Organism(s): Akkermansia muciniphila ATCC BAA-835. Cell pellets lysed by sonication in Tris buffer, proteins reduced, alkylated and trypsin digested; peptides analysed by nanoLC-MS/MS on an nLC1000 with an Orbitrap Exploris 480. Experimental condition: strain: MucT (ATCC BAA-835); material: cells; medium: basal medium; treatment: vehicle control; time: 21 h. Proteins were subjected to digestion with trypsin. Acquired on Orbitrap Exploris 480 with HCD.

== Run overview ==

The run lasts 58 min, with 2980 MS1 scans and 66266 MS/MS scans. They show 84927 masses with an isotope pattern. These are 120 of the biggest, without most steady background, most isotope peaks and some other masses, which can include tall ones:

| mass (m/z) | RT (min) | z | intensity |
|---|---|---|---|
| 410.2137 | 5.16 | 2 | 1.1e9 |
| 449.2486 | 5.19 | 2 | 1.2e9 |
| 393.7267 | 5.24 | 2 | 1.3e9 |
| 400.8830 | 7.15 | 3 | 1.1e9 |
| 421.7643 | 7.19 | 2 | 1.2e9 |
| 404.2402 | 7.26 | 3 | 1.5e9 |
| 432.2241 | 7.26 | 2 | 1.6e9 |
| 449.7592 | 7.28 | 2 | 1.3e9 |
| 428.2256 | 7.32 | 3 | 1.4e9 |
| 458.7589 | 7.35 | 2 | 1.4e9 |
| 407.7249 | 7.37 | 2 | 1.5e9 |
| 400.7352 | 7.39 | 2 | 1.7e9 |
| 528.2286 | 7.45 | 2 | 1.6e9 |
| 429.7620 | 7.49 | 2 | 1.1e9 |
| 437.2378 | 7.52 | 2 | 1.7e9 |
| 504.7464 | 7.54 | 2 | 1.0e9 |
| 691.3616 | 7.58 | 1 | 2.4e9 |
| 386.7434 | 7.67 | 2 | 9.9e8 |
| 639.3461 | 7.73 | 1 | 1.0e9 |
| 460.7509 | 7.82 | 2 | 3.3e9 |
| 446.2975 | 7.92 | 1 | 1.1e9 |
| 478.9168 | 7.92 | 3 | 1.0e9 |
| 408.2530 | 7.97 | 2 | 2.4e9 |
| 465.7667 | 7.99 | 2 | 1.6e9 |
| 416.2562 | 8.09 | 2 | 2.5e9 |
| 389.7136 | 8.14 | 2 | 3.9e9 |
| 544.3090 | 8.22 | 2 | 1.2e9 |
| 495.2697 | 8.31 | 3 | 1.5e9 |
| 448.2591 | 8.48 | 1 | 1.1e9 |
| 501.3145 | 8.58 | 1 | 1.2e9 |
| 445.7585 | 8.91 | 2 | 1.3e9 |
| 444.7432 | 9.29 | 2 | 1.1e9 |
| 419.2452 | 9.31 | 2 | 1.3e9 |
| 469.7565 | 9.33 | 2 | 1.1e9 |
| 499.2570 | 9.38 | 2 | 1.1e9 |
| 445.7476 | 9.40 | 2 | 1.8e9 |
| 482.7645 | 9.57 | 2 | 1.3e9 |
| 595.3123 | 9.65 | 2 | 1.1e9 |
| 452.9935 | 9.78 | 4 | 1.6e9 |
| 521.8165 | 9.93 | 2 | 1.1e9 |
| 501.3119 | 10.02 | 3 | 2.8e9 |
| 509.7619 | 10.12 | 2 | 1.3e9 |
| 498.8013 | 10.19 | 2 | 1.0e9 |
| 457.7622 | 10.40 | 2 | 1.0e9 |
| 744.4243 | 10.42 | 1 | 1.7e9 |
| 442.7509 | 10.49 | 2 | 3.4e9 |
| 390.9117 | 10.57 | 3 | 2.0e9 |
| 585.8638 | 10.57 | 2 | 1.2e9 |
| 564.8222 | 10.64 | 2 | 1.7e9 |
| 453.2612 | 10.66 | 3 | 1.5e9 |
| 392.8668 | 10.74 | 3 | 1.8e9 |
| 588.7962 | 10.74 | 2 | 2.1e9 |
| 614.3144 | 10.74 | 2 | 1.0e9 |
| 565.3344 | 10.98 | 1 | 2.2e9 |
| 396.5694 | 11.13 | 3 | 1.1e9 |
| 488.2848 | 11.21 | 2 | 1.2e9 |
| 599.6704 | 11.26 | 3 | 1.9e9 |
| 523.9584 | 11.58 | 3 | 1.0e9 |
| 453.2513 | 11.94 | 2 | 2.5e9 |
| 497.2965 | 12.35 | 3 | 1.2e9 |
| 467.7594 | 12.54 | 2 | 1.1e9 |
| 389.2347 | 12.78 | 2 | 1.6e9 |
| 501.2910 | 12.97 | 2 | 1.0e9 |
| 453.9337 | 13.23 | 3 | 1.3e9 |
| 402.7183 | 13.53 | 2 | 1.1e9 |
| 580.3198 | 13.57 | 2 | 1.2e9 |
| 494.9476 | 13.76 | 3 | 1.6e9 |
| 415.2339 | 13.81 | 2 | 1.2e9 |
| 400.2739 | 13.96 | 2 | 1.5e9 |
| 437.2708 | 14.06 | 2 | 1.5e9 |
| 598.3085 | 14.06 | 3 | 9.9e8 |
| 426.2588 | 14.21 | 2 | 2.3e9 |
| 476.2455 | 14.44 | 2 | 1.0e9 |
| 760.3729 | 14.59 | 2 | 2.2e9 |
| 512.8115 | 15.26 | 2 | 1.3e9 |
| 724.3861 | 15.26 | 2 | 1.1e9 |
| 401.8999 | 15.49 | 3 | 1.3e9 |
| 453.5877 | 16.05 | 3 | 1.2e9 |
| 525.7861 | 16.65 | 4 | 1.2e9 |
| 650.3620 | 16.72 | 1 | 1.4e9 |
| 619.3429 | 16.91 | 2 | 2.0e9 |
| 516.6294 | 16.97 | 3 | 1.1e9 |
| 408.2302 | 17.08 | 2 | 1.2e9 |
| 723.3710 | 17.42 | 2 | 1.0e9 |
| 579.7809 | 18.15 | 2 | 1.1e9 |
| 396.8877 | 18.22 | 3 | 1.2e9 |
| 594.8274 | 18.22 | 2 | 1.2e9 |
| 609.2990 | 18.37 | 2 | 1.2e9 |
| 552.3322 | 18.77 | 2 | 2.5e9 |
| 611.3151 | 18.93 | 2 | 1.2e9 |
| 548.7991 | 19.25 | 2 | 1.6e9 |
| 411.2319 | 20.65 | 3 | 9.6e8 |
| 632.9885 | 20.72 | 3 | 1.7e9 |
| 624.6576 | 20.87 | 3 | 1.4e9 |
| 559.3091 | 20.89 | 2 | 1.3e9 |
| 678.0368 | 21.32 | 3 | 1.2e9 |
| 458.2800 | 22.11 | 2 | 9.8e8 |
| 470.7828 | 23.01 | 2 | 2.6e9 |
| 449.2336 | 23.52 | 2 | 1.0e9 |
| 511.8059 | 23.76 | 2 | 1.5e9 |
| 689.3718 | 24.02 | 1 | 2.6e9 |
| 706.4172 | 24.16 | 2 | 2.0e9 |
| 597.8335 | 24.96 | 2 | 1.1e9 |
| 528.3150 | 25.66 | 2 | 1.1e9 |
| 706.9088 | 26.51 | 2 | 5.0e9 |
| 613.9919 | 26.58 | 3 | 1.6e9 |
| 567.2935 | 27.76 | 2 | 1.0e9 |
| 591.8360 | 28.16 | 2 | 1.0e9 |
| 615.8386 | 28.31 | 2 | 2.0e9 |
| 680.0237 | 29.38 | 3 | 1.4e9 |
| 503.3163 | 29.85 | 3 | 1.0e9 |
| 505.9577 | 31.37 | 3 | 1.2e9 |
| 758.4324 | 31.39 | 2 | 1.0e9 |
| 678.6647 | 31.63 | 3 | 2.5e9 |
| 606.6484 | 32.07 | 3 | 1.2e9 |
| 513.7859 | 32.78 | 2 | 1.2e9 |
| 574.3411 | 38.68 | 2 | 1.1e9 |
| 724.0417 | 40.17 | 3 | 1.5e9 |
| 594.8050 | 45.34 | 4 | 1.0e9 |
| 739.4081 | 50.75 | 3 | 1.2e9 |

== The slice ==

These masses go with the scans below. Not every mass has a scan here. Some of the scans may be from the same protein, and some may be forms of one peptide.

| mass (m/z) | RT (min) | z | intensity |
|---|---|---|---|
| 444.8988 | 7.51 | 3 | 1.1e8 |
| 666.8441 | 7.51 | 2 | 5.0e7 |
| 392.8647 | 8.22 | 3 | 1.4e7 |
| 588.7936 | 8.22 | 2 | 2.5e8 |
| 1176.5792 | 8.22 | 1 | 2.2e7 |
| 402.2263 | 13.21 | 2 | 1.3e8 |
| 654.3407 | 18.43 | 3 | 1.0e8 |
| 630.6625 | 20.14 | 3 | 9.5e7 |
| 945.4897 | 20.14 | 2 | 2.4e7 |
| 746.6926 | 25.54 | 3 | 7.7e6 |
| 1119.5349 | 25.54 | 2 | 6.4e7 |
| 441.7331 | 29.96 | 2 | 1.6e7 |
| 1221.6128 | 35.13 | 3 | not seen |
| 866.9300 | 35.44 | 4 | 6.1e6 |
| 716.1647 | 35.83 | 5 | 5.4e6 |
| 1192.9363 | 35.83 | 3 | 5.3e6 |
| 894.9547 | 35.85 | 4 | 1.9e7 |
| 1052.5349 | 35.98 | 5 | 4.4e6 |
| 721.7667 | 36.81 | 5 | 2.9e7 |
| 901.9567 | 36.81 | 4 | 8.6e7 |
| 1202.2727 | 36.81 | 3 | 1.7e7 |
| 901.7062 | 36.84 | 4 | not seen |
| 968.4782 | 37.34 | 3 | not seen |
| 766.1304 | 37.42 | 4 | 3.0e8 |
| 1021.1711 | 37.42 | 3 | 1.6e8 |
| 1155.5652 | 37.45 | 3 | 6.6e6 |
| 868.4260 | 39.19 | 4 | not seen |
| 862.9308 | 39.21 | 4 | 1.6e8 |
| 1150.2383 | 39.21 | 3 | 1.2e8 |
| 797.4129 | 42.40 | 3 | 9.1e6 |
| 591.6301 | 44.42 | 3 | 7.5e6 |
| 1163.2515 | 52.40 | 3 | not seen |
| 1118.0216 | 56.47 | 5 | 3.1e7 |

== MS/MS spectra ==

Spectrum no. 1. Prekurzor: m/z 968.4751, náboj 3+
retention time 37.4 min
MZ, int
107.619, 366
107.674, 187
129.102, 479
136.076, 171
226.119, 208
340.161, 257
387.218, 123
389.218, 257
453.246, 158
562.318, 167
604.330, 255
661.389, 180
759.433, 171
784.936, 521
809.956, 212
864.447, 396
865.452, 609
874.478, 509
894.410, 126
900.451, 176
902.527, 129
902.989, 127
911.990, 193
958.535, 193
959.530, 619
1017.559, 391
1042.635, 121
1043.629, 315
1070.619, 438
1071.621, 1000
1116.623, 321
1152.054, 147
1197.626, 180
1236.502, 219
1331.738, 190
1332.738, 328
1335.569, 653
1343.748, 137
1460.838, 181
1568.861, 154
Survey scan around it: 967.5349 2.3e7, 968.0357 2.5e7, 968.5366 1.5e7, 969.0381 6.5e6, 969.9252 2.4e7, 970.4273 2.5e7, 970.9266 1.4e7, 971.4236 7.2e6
Proposed peptide: YSMEPSHFEQVPQNLVDQIVSEKAK
Confidence: high, 90%
Also possible: nothing close
Explained peaks:
562.318,y5
661.389,y6
902.527,y8
1017.559,y9
1116.623,y10
1343.748,y12
1568.861,y14
784.936,y14^2
1236.502,b10
1335.569,b11
894.410,b15^2
129.102,y1-18
340.161,internal-PQN
453.246,internal-QVPQ
136.076,imm. Y

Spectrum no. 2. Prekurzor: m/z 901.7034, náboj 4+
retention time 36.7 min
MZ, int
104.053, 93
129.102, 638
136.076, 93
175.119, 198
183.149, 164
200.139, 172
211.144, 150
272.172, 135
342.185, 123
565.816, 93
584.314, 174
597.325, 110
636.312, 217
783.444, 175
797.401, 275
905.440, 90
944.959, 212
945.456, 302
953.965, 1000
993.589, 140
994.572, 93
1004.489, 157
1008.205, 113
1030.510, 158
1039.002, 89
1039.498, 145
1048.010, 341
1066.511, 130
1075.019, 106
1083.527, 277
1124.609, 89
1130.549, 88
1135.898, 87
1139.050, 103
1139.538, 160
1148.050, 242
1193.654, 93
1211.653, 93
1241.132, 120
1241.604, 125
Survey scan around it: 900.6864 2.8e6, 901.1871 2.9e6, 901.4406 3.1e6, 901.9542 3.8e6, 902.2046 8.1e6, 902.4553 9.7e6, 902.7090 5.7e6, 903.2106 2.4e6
Proposed peptide: unassigned

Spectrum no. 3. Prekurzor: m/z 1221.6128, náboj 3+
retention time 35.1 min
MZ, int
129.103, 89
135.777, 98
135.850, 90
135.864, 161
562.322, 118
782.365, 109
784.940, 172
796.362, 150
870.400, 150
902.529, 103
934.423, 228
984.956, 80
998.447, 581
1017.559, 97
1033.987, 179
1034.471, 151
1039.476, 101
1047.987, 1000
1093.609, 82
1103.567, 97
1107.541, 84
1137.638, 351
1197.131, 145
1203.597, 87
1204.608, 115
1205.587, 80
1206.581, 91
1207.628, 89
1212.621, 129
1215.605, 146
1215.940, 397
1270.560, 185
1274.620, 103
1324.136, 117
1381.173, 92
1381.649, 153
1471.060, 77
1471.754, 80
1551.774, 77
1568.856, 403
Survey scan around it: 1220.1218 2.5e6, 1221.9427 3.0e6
Relative to scan 1, this peptide measures about 759.41 Da heavier. Recurring here: that scan's y5, y8, y9, y14 and y14^2.
Proposed peptide: TLSSGRASYSMEPSHFEQVPQNLVDQIVSEKAK
Confidence: high, 90%
Also possible: nothing close
Explained peaks:
562.322,y5
902.529,y8
1017.559,y9
1568.856,y14
784.940,y14^2
1197.131,y21^2
1270.560,b12
796.362,b15^2
934.423,b17^2
998.447,b18^2
1047.987,b19^2
1381.173,b25^2
129.103,y1-18
1039.476,b19-17^2
1215.605,prec-18^3
1215.940,prec-17^3

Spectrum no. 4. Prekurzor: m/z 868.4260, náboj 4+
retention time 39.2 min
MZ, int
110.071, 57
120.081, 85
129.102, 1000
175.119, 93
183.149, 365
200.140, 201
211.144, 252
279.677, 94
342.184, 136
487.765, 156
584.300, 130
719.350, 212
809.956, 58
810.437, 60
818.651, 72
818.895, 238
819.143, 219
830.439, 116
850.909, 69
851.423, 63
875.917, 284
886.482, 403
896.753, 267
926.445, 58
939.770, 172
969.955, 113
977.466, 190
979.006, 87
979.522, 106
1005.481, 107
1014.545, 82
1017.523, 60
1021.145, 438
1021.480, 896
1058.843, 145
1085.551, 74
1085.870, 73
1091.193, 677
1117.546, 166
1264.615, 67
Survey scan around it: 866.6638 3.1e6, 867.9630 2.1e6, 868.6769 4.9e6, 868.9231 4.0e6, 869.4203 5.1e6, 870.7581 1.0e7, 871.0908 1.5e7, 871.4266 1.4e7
Proposed peptide: AKPIMLEPIMSVEASTPTDYQGDIMGDLNRR plus a sodium ion in place of a proton (+21.982 Da), site not determined
Confidence: low, 40%
Also possible: something unlisted (low, 60%)
Explained peaks:
175.119,y1
279.677,y4^2
487.765,y8^2
719.350,y12^2
875.917,y15^2
926.445,y16^2
969.955,y17^2
1005.481,y18^2
939.770,y25^3
977.466,y26^3
1021.145,y27^3
1058.843,y28^3
1091.193,y29^3
818.651,y29^4
200.140,b2
342.184,internal-PIM
818.895,y29^4 M+1
819.143,y29^4 M+2
1021.480,y27^3 M+1

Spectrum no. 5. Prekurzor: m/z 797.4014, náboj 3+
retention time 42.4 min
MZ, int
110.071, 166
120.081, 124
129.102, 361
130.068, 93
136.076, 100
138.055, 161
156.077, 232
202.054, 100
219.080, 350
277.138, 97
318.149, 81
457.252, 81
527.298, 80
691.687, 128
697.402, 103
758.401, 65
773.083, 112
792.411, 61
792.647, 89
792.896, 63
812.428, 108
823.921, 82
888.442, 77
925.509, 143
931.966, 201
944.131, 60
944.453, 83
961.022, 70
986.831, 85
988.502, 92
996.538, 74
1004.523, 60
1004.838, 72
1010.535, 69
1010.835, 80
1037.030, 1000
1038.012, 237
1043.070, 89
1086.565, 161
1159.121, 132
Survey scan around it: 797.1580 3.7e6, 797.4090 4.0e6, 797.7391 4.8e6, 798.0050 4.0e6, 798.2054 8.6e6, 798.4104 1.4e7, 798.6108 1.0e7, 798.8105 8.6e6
Proposed peptide: AM[Oxidation]VPLSEMFGYSTAIRTLSSGR
Confidence: high, 90%
Also possible: nothing close
Explained peaks:
758.401,y14^2
823.921,y15^2
888.442,y16^2
931.966,y17^2
988.502,y18^2
1037.030,y19^2
691.687,y19^3
1086.565,y20^2
219.080,b2
318.149,b3
457.252,internal-M[Oxidation]VPL
120.081,imm. F
136.076,imm. Y

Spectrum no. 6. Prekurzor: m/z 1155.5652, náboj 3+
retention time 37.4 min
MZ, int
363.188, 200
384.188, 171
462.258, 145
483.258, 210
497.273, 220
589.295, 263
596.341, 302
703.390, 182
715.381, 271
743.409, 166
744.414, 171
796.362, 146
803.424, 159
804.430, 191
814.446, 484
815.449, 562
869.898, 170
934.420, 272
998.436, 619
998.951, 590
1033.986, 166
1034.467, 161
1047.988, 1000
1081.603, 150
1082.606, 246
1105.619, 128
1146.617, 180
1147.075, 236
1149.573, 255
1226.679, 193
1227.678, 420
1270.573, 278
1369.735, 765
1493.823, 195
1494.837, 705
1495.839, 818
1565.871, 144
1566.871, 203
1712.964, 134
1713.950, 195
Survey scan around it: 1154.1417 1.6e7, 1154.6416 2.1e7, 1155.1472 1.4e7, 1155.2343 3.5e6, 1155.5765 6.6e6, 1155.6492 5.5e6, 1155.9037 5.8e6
Proposed peptide: TLSSGRASYSMEPSHFEQVPQNLVDQIVSEK as its M+1 isotope
Confidence: high, 90%
Also possible: nothing close
Explained peaks:
363.188,y3
462.258,y4
1369.735,y12
1270.573,b12
796.362,b15^2
869.898,b16^2
934.420,b17^2
1047.988,b19^2

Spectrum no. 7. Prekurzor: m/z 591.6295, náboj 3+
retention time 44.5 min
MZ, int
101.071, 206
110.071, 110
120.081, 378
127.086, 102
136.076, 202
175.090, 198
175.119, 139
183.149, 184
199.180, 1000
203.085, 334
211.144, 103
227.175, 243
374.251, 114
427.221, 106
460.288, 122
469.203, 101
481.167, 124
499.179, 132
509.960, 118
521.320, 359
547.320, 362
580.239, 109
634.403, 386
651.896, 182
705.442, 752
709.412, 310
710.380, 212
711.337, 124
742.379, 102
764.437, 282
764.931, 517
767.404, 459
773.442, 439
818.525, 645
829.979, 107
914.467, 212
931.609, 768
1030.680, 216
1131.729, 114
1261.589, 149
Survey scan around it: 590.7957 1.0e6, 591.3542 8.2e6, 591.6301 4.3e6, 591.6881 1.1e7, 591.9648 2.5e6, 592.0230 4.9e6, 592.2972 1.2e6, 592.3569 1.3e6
Proposed peptide: AMVPLSEMFGYSTAIR
Confidence: very high, 99%
Also possible: nothing close
Explained peaks:
175.119,y1
460.288,y4
547.320,y5
710.380,y6
767.404,y7
914.467,y8
1261.589,y11
203.085,b2
175.090,a2
427.221,internal-PLSE
120.081,imm. F
136.076,imm. Y
Probable second peptide in the scan: LLQDGNTVLLALFARK (3+, m/z 591.35): b2 227.175, y3 374.251, y4 521.320, y5 634.403, y6 705.442, y7 818.525, y8 931.609, y9 1030.680, y10 1131.729

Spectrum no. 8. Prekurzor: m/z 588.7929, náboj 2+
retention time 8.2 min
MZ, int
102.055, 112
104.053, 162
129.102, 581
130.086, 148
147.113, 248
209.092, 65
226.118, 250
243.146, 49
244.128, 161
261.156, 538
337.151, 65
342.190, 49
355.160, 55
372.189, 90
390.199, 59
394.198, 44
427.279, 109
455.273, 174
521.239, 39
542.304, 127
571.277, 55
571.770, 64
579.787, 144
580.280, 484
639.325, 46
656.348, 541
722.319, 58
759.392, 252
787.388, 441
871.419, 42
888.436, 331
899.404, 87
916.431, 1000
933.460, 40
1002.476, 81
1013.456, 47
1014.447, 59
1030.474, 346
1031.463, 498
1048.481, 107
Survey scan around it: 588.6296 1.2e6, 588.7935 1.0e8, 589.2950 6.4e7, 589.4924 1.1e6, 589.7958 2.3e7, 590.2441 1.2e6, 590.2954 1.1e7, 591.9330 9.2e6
Proposed peptide: RGQISNMENK
Confidence: very high, 99%
Also possible: nothing close
Explained peaks:
147.113,y1
261.156,y2
390.199,y3
521.239,y4
722.319,y6
342.190,b3
455.273,b4
542.304,b5
656.348,b6
787.388,b7
394.198,b7^2
916.431,b8
1030.474,b9
129.102,y1-18
130.086,y1-17
243.146,y2-18
244.128,y2-17
372.189,y3-18
1002.476,y9-18
639.325,b6-17
899.404,b8-17
1013.456,b9-17
427.279,a4
759.392,a7
888.436,a8
579.787,prec-18^2
580.280,prec-17^2
102.055,imm. E
104.053,imm. M

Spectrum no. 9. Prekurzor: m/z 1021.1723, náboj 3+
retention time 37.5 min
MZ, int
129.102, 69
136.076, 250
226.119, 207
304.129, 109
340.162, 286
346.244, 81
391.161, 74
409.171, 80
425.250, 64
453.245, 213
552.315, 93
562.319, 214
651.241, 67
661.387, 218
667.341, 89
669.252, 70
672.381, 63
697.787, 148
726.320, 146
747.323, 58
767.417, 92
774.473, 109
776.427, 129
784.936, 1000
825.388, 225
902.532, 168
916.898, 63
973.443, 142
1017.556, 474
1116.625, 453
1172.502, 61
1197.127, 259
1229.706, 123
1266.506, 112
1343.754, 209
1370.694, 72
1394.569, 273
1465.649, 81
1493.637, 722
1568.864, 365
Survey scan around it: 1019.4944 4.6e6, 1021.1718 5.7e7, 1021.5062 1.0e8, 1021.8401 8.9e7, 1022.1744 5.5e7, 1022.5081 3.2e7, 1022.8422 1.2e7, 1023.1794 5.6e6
Relative to scan 1, the neutral mass is about 158.09 Da heavier. Shared peaks include scan 1's y5, y6, y8, y9, y10, y12, y14 and y14^2. Moved by the same mass, divided by the ion's charge: scan 1's b10 to 1394.569 (b12 here), b11 to 1493.637 (b13 here), b15^2 to 973.443 (b17^2 here).
Proposed peptide: ASYSMEPSHFEQVPQNLVDQIVSEKAK
Confidence: very high, 99%
Also possible: nothing close
Explained peaks:
346.244,y3
562.319,y5
661.387,y6
774.473,y7
902.532,y8
1017.556,y9
1116.625,y10
1229.706,y11
1343.754,y12
672.381,y12^2
1568.864,y14
784.936,y14^2
1197.127,y21^2
1370.694,y24^2
409.171,b4
669.252,b6
1266.506,b11
1394.569,b12
697.787,b12^2
1493.637,b13
747.323,b13^2
916.898,b16^2
973.443,b17^2
129.102,y1-18
776.427,y14-17^2
304.129,b3-18
391.161,b4-18
651.241,b6-18
1465.649,a13
226.119,internal-PQ
340.162,internal-PQN
453.245,internal-QVPQ
552.315,internal-PQNLV
667.341,internal-PQNLVD
726.320,internal-PSHFEQ
136.076,imm. Y

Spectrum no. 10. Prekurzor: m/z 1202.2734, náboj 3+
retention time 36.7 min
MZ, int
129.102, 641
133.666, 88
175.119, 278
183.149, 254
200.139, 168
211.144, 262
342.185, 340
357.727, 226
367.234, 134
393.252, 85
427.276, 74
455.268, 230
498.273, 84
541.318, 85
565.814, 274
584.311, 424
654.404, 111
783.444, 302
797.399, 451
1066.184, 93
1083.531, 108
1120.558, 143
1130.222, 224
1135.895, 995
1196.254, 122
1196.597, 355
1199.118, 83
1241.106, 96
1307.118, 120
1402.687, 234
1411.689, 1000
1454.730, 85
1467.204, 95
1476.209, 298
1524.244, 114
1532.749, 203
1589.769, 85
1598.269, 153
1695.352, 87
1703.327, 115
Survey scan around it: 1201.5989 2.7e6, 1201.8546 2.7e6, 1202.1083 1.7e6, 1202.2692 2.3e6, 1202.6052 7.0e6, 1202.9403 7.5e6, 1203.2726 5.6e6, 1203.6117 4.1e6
Proposed peptide: AKPIMLEPIMSVEASTPTDYQGDIMGDLNRRR
Confidence: high, 90%
Also possible: nothing close
Explained peaks:
175.119,y1
357.727,y5^2
565.814,y9^2
797.399,y13^2
1083.531,y19^2
1241.106,y22^2
1411.689,y25^2
1476.209,y26^2
1532.749,y27^2
1598.269,y28^2
1703.327,y30^2
1135.895,y30^3
200.139,b2
541.318,b5
654.404,b6
783.444,b7
1402.687,y25-18^2
1467.204,y26-18^2
1524.244,y27-17^2
1589.769,y28-17^2
393.252,b4-17
1196.254,prec-18^3
1196.597,prec-17^3
183.149,internal-PI-28
211.144,internal-PI
342.185,internal-PIM
455.268,internal-PIML
584.311,internal-PIMLE

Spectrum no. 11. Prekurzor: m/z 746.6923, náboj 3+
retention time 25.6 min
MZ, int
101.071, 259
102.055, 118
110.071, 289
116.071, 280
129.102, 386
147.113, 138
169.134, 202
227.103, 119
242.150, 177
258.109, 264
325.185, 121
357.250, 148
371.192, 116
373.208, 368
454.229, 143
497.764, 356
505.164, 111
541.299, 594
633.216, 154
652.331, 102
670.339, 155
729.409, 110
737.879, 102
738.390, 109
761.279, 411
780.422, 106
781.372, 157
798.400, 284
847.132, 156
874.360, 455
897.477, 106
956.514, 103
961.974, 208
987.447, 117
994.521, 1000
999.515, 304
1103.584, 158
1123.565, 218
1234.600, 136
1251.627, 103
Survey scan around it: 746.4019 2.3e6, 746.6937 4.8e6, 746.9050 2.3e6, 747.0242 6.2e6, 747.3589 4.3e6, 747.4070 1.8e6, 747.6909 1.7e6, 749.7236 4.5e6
Proposed peptide: MDEEQQIIQEPVQEPAPEK
Confidence: very high, 99%
Also possible: nothing close
Explained peaks:
147.113,y1
373.208,y3
541.299,y5
670.339,y6
798.400,y7
897.477,y8
994.521,y9
497.764,y9^2
1123.565,y10
1251.627,y11
505.164,b4
633.216,b5
761.279,b6
874.360,b7
987.447,b8
129.102,y1-18
652.331,y6-18
781.372,y7-17
1234.600,y11-17
227.103,internal-EP
242.150,internal-QI
258.109,internal-EQ
325.185,internal-PVQ
371.192,internal-IQE
454.229,internal-QEPV
101.071,imm. Q
102.055,imm. E

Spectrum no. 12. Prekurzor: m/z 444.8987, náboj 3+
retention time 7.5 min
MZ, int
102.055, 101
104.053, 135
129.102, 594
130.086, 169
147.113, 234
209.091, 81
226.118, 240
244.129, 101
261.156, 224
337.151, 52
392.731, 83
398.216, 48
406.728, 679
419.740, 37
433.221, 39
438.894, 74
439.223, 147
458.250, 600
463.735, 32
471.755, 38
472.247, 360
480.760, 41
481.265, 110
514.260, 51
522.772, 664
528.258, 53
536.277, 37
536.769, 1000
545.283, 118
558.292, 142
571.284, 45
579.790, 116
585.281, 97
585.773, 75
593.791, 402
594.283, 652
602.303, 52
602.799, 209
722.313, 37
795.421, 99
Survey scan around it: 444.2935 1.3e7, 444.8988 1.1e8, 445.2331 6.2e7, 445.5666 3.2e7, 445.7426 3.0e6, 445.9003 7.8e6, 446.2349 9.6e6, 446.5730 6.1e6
Compared with scan 8, the neutral mass is about 156.10 Da heavier. The peaks in common include that scan's y1, y2 and y6. Moved by the same mass, divided by the ion's charge: scan 8's b7^2 to 472.247 (b8^2 here).
Proposed peptide: RRGQISNMENK
Confidence: very high, 99%
Also possible: nothing close
Explained peaks:
147.113,y1
261.156,y2
722.313,y6
406.728,b7^2
472.247,b8^2
536.769,b9^2
593.791,b10^2
129.102,y1-18
130.086,y1-17
244.129,y2-17
579.790,y10-18^2
481.265,b4-17
795.421,b7-17
398.216,b7-17^2
463.735,b8-17^2
528.258,b9-17^2
585.281,b10-17^2
438.894,prec-18^3
439.223,prec-17^3
102.055,imm. E
104.053,imm. M

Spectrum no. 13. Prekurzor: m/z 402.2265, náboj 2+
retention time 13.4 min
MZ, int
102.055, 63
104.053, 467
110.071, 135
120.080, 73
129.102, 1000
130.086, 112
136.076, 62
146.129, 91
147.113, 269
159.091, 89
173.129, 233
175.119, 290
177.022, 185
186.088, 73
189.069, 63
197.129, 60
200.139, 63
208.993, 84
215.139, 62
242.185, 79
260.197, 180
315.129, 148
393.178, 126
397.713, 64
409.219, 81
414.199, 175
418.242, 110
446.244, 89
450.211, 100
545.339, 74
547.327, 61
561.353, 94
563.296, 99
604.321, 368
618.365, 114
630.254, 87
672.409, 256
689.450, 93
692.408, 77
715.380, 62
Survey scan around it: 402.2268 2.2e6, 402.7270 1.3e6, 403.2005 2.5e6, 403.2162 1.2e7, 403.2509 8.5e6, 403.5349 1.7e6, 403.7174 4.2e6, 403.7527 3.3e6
Proposed peptide: ANAC[Propionamide]ILK
Confidence: low, 40%
Also possible: something unlisted (low, 60%)
Explained peaks:
147.113,y1
260.197,y2
547.327,y4
618.365,y5
186.088,b2
129.102,y1-18
130.086,y1-17
242.185,y2-18
715.380,y6-17

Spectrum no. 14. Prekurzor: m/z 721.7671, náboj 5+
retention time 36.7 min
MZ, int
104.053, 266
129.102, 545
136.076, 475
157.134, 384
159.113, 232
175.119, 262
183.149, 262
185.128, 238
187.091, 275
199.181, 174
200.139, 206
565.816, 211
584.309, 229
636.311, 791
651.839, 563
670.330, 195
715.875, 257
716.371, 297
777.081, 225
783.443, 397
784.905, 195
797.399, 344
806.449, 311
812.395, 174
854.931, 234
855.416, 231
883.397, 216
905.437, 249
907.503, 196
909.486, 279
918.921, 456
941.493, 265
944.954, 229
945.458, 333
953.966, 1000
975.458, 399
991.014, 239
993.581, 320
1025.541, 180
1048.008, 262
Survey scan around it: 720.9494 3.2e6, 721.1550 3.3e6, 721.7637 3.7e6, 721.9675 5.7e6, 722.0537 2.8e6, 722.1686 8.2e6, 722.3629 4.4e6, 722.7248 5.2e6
The same neutral mass as scan 10, in a different charge state and at about the same time. Shared peaks include scan 10's b2, b7, y1, y9^2 and y13^2.
Proposed peptide: AKPIMLEPIMSVEASTPTDYQGDIMGDLNRRR
Confidence: high, 90%
Also possible: nothing close
Explained peaks:
175.119,y1
565.816,y9^2
651.839,y11^2
715.875,y12^2
797.399,y13^2
905.437,y15^2
953.966,y16^2
636.311,y16^3
1048.008,y18^2
200.139,b2
783.443,b7
993.581,b9
944.954,y16-18^2
945.458,y16-17^2
584.309,internal-PIMLE
104.053,imm. M
136.076,imm. Y
716.371,y12^2 M+1

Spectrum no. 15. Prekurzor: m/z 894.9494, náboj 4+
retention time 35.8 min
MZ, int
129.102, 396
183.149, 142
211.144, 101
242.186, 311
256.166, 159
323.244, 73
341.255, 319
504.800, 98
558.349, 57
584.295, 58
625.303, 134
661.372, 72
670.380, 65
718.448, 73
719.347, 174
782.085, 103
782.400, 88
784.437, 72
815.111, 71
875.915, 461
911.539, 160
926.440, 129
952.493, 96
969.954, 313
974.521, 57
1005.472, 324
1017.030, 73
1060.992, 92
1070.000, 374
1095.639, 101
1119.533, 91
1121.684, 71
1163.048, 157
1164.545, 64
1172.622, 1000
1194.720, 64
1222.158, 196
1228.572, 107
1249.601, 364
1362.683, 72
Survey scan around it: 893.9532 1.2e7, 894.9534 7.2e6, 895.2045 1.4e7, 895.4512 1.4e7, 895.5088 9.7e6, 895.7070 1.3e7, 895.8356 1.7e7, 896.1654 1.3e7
Proposed peptide: KAKPIMLEPIMSVEASTPTDYQGDIMGDLNRR
Confidence: high, 90%
Also possible: nothing close
Explained peaks:
558.349,y4
974.521,y8
719.347,y12^2
875.915,y15^2
926.440,y16^2
969.954,y17^2
1005.472,y18^2
1070.000,y19^2
1119.533,y20^2
1163.048,y21^2
1228.572,y22^2
911.539,b8
504.800,b9^2
1121.684,b10
670.380,b12^2
784.437,b14^2
1060.992,y19-18^2
661.372,b12-18^2
183.149,internal-PI-28
211.144,internal-PI
Probable second peptide in the scan: LKVPTLEGAATIKLPEGTQNGMIFR (3+, m/z 895.50): b2 242.186, b3 341.255, b12 1194.720, y11 1249.601, y12 1362.683

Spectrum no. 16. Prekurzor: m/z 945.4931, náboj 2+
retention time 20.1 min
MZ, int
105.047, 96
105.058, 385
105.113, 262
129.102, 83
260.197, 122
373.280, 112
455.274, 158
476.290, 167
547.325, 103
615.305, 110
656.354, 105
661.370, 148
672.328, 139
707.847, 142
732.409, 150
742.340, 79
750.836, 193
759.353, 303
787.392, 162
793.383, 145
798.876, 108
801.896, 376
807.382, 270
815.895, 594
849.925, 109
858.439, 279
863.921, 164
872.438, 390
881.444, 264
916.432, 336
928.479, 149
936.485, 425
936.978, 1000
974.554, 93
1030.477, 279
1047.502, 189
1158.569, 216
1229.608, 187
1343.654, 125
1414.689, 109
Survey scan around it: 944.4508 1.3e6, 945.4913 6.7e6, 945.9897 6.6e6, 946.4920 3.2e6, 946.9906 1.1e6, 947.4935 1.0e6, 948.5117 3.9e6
Compared with scan 8, this peptide measures about 713.40 Da heavier. The peaks in common include scan 8's b4, b6, b7, b8 and b9. Shifted by that mass: that scan's y2 to 974.554 (y9 here).
Proposed peptide: RGQISNMENKANACILK
Confidence: very high, 99%
Also possible: nothing close
Explained peaks:
260.197,y2
373.280,y3
476.290,y4
547.325,y5
661.370,y6
732.409,y7
974.554,y9
455.274,b4
656.354,b6
787.392,b7
916.432,b8
1030.477,b9
1158.569,b10
1229.608,b11
615.305,b11^2
1343.654,b12
672.328,b12^2
1414.689,b13
707.847,b13^2
759.353,b14^2
815.895,b15^2
872.438,b16^2
129.102,y1-18
858.439,y16-18^2
750.836,b14-17^2
807.382,b15-17^2
863.921,b16-17^2
936.485,prec-18^2
936.978,prec-17^2

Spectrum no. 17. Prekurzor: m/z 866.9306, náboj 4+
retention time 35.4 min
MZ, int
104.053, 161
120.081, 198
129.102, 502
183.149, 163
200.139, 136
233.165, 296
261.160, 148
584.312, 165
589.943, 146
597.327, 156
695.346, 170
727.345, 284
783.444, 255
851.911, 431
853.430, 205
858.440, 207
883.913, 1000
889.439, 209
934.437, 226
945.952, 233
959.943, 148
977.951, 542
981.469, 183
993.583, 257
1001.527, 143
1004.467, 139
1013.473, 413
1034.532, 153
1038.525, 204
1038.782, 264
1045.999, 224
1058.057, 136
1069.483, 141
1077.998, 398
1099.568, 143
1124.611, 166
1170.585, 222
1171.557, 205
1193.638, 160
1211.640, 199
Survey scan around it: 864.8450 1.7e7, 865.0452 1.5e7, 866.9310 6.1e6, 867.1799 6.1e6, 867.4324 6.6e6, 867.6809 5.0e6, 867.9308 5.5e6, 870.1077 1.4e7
Compared with scan 10, the neutral mass is about 140.11 Da lighter. Recurring here: that scan's b2 and b7. Moved by the same mass, divided by the ion's charge: scan 10's y13^2 to 727.345 (y12^2 here), y19^2 to 1013.473 (y18^2 here).
Proposed peptide: AKPIMLEPIMSVEASTPTDYQGDIM[Oxidation]GDLNRR
Confidence: high, 90%
Also possible: nothing close
Explained peaks:
727.345,y12^2
883.913,y15^2
934.437,y16^2
977.951,y17^2
1013.473,y18^2
1077.998,y19^2
200.139,b2
783.444,b7
993.583,b9
1124.611,b10
1211.640,b11
695.346,y12-64^2
851.911,y15-64^2
945.952,y17-64^2
981.469,y18-64^2
1004.467,y18-18^2
1045.999,y19-64^2
1069.483,y19-17^2
1193.638,b11-18
597.327,b11-18^2
584.312,internal-PIMLE
104.053,imm. M

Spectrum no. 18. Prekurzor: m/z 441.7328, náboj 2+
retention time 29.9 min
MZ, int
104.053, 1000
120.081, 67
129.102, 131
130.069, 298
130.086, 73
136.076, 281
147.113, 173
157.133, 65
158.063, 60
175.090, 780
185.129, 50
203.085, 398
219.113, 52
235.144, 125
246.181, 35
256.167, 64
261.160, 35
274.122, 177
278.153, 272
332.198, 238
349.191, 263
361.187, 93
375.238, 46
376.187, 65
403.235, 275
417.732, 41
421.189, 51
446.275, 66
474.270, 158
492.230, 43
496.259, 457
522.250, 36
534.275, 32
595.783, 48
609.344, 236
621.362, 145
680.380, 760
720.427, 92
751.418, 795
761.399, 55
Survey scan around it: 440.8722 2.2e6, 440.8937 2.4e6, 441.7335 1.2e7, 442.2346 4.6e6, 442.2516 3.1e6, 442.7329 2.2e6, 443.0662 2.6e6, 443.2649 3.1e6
Proposed peptide: MAAIFAMK
Confidence: very high, 99%
Also possible: nothing close
Explained peaks:
147.113,y1
278.153,y2
349.191,y3
496.259,y4
609.344,y5
680.380,y6
751.418,y7
203.085,b2
274.122,b3
534.275,b5
129.102,y1-18
130.086,y1-17
175.090,a2
157.133,internal-AI-28
185.129,internal-AI
219.113,internal-FA
256.167,internal-AAI
261.160,internal-IF
332.198,internal-AIF
403.235,internal-AAIF
104.053,imm. M
120.081,imm. F

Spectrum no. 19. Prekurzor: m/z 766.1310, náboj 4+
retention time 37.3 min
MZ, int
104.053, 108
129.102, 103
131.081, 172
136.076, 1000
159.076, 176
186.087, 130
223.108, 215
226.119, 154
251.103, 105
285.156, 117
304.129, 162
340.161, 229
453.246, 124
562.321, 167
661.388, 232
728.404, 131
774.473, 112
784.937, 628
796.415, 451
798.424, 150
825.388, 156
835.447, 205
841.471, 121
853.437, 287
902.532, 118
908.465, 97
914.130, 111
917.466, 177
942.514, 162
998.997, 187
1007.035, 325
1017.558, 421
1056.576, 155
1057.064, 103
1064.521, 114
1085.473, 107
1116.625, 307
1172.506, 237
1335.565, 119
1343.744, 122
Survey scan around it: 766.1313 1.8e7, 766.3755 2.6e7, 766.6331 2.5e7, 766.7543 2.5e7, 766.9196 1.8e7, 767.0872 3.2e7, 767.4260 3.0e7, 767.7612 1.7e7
Same neutral mass as scan 9, at another charge and at about the same time. Recurring here: scan 9's y5, y6, y7, y8, y9, y10, y12 and y14^2.
Proposed peptide: ASYSMEPSHFEQVPQNLVDQIVSEKAK
Confidence: high, 90%
Also possible: nothing close
Explained peaks:
562.321,y5
661.388,y6
774.473,y7
902.532,y8
1017.558,y9
1116.625,y10
1343.744,y12
784.937,y14^2
798.424,y21^3
914.130,y24^3
159.076,b2
129.102,y1-18
304.129,b3-18
131.081,a2
223.108,internal-SY-28
226.119,internal-PQ
251.103,internal-SY
340.161,internal-PQN
453.246,internal-QVPQ
104.053,imm. M
136.076,imm. Y

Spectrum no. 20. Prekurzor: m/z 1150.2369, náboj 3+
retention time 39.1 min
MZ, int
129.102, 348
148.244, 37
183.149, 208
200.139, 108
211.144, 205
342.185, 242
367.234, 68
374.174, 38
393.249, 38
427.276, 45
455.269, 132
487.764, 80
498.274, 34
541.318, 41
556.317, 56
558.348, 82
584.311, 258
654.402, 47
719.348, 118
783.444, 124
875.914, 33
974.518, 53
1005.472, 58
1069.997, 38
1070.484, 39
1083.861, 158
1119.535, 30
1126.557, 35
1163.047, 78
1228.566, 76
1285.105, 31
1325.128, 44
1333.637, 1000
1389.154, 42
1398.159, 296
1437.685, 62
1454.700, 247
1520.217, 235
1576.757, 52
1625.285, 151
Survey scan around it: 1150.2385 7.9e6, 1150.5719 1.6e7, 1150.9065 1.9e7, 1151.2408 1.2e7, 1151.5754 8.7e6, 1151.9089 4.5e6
Compared with scan 17, this peptide measures about 16.00 Da lighter. Recurring here: that scan's b2 and b7. Shifted by that mass, divided by the ion's charge: scan 17's y12^2 to 719.348, y15^2 to 875.914, y18^2 to 1005.472, y19^2 to 1069.997.
Proposed peptide: AKPIMLEPIMSVEASTPTDYQGDIMGDLNRR
Confidence: very high, 99%
Also possible: nothing close
Explained peaks:
558.348,y4
974.518,y8
487.764,y8^2
1437.685,y12
719.348,y12^2
875.914,y15^2
1005.472,y18^2
1069.997,y19^2
1119.535,y20^2
1163.047,y21^2
1228.566,y22^2
1285.105,y23^2
1333.637,y24^2
1398.159,y25^2
1454.700,y26^2
1520.217,y27^2
1576.757,y28^2
1625.285,y29^2
1083.861,y29^3
1126.557,y30^3
200.139,b2
541.318,b5
654.402,b6
783.444,b7
1325.128,y24-17^2
1389.154,y25-18^2
393.249,b4-17
183.149,internal-PI-28
211.144,internal-PI
342.185,internal-PIM
374.174,internal-MLE
455.269,internal-PIML
584.311,internal-PIMLE

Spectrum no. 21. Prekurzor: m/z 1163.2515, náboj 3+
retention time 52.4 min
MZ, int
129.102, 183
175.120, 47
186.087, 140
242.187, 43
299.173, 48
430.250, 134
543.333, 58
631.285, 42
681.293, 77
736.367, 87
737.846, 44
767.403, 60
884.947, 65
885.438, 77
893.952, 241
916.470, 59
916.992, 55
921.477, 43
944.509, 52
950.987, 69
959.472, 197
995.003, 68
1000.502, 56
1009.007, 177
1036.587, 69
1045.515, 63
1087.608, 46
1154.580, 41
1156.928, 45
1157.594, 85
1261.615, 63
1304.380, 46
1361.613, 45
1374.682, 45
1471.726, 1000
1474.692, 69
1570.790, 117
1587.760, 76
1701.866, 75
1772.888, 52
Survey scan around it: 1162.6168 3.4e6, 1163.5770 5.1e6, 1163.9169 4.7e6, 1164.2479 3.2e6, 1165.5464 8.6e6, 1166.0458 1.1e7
Proposed peptide: GQISNMENKANACILKAMVPLSEMFGYSTAIR
Confidence: high, 90%
Also possible: nothing close
Explained peaks:
175.120,y1
767.403,y7
1045.515,y9
1374.682,y12
1471.726,y13
736.367,y13^2
1570.790,y14
1772.888,y16
950.987,y17^2
186.087,b2
299.173,b3
631.285,b6
1361.613,b13
681.293,b13^2
1474.692,b14
737.846,b14^2
1587.760,b15
893.952,b17^2
959.472,b18^2
1009.007,b19^2
1157.594,b22^2
884.947,b17-18^2
885.438,b17-17^2
1000.502,b19-17^2
242.187,internal-LK
430.250,internal-KAMV

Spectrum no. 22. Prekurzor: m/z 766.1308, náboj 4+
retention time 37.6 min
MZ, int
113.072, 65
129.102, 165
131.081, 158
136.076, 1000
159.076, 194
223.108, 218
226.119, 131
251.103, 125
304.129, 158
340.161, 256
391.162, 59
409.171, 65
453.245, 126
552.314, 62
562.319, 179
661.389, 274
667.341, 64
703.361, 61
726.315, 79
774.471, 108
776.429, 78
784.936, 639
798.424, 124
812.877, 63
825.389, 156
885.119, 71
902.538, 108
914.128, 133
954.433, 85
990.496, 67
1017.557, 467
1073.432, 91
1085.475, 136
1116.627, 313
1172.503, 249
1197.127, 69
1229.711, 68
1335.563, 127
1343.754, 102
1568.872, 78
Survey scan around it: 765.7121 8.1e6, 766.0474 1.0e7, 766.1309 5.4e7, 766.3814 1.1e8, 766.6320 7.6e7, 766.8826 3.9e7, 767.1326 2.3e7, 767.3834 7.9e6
Same precursor as scan 19 and at about the same time. Shared peaks include scan 19's y7, y8, y9, y10, y12, y14^2, y21^3 and y24^3.
Proposed peptide: ASYSMEPSHFEQVPQNLVDQIVSEKAK
Confidence: very high, 99%
Also possible: nothing close
Explained peaks:
562.319,y5
661.389,y6
774.471,y7
902.538,y8
1017.557,y9
1116.627,y10
1229.711,y11
1343.754,y12
1568.872,y14
784.936,y14^2
1197.127,y21^2
798.424,y21^3
885.119,y23^3
914.128,y24^3
159.076,b2
409.171,b4
129.102,y1-18
776.429,y14-17^2
304.129,b3-18
391.162,b4-18
131.081,a2
223.108,internal-SY-28
226.119,internal-PQ
251.103,internal-SY
340.161,internal-PQN
453.245,internal-QVPQ
552.314,internal-PQNLV
667.341,internal-PQNLVD
136.076,imm. Y

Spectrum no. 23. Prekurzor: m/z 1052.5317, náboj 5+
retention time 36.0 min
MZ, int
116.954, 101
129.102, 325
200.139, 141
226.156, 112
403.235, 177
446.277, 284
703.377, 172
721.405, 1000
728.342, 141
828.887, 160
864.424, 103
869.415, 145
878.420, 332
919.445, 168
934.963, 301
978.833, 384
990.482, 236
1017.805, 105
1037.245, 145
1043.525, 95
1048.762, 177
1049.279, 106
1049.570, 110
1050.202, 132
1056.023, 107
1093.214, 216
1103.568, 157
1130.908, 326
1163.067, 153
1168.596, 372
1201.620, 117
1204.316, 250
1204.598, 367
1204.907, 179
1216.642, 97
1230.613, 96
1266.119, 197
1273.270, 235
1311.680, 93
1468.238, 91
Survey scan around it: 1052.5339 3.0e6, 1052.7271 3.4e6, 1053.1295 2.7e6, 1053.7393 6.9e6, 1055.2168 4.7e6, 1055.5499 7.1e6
Proposed peptide: none found

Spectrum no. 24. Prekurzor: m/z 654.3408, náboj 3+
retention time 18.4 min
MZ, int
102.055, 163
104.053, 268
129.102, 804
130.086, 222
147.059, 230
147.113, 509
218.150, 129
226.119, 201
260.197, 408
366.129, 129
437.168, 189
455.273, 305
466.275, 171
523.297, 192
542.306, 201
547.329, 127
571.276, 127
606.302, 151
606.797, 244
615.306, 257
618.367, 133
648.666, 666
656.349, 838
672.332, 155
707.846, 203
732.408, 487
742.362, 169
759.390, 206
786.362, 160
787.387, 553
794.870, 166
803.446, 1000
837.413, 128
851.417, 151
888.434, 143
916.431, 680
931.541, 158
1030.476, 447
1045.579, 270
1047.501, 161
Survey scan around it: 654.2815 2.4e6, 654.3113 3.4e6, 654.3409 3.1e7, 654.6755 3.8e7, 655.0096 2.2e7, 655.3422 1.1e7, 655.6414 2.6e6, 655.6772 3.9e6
Against scan 16, the neutral mass is about 71.03 Da heavier. Shared peaks include that scan's b6, b7, b8, b9, b11^2, b12^2, b13^2 and y2. Moved by the same mass, divided by the ion's charge: scan 16's b14^2 to 794.870, b15^2 to 851.417, y4 to 547.329, y5 to 618.367, y6 to 732.408.
Proposed peptide: RGQISNMENKANAC[Propionamide]ILK
Confidence: high, 90%
Also possible: nothing close
Explained peaks:
147.113,y1
260.197,y2
547.329,y4
618.367,y5
732.408,y6
803.446,y7
931.541,y8
466.275,y8^2
1045.579,y9
523.297,y9^2
455.273,b4
542.306,b5
656.349,b6
787.387,b7
916.431,b8
1030.476,b9
615.306,b11^2
672.332,b12^2
707.846,b13^2
794.870,b14^2
851.417,b15^2
129.102,y1-18
130.086,y1-17
571.276,b10-17^2
606.302,b11-18^2
606.797,b11-17^2
786.362,b14-17^2
759.390,a7
888.434,a8
648.666,prec-17^3
102.055,imm. E
104.053,imm. M

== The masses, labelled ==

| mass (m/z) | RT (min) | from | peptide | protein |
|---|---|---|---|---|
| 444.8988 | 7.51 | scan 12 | RRGQISNMENK | fusA |
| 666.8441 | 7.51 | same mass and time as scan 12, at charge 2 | RRGQISNMENK | fusA |
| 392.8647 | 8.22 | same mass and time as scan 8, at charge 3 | RGQISNMENK | fusA |
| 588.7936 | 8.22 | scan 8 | RGQISNMENK | fusA |
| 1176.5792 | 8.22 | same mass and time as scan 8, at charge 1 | RGQISNMENK | fusA |
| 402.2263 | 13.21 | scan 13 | ANAC[Propionamide]ILK (only a guess) | fusA, if the peptide is right |
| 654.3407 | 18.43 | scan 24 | RGQISNMENKANAC[Propionamide]ILK | fusA |
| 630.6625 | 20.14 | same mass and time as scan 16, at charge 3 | RGQISNMENKANACILK | fusA |
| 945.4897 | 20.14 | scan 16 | RGQISNMENKANACILK | fusA |
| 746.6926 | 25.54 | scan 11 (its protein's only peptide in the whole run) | MDEEQQIIQEPVQEPAPEK | DUF4870 domain-containing protein (B2UPR5) (rests on one peptide) |
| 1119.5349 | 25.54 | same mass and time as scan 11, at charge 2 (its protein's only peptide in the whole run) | MDEEQQIIQEPVQEPAPEK | DUF4870 domain-containing protein (B2UPR5) (rests on one peptide) |
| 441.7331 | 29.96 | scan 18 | MAAIFAMK | fusA |
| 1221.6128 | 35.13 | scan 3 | TLSSGRASYSMEPSHFEQVPQNLVDQIVSEKAK | fusA |
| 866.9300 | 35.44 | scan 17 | AKPIMLEPIMSVEASTPTDYQGDIM[Oxidation]GDLNRR | fusA |
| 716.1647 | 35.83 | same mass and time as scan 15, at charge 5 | KAKPIMLEPIMSVEASTPTDYQGDIMGDLNRR | fusA |
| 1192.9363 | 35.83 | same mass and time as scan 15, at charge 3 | KAKPIMLEPIMSVEASTPTDYQGDIMGDLNRR | fusA |
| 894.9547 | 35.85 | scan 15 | KAKPIMLEPIMSVEASTPTDYQGDIMGDLNRR | fusA |
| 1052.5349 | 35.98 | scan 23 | unknown | - |
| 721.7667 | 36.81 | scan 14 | AKPIMLEPIMSVEASTPTDYQGDIMGDLNRRR | fusA |
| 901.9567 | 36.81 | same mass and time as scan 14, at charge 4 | AKPIMLEPIMSVEASTPTDYQGDIMGDLNRRR | fusA |
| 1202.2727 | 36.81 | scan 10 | AKPIMLEPIMSVEASTPTDYQGDIMGDLNRRR | fusA |
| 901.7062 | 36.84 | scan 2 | unknown | - |
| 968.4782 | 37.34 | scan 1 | YSMEPSHFEQVPQNLVDQIVSEKAK | fusA |
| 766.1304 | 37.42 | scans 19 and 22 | ASYSMEPSHFEQVPQNLVDQIVSEKAK | fusA |
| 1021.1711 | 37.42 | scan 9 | ASYSMEPSHFEQVPQNLVDQIVSEKAK | fusA |
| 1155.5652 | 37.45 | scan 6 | TLSSGRASYSMEPSHFEQVPQNLVDQIVSEK as its M+1 isotope | fusA |
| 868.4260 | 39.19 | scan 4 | AKPIMLEPIMSVEASTPTDYQGDIMGDLNRR with a sodium ion in place of a proton (+21.982 Da) (unlocalised) (only a guess) | fusA, if the peptide is right |
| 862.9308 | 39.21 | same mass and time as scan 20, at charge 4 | AKPIMLEPIMSVEASTPTDYQGDIMGDLNRR | fusA |
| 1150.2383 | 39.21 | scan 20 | AKPIMLEPIMSVEASTPTDYQGDIMGDLNRR | fusA |
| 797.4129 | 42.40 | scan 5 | AM[Oxidation]VPLSEMFGYSTAIRTLSSGR | fusA |
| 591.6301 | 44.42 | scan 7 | AMVPLSEMFGYSTAIR | fusA |
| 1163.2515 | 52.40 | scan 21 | GQISNMENKANACILKAMVPLSEMFGYSTAIR | fusA |
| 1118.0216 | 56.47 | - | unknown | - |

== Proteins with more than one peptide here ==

- Scans 1, 3, 5, 6, 7, 8, 9, 10, 12, 14, 15, 16, 17, 18, 19, 20, 21, 22 and 24: 14 peptides of Elongation factor G (fusA, B2UMU2). These scans cover residues 606-613 and 618-715 of its 715 residues. Scans 4 and 13 may belong here too.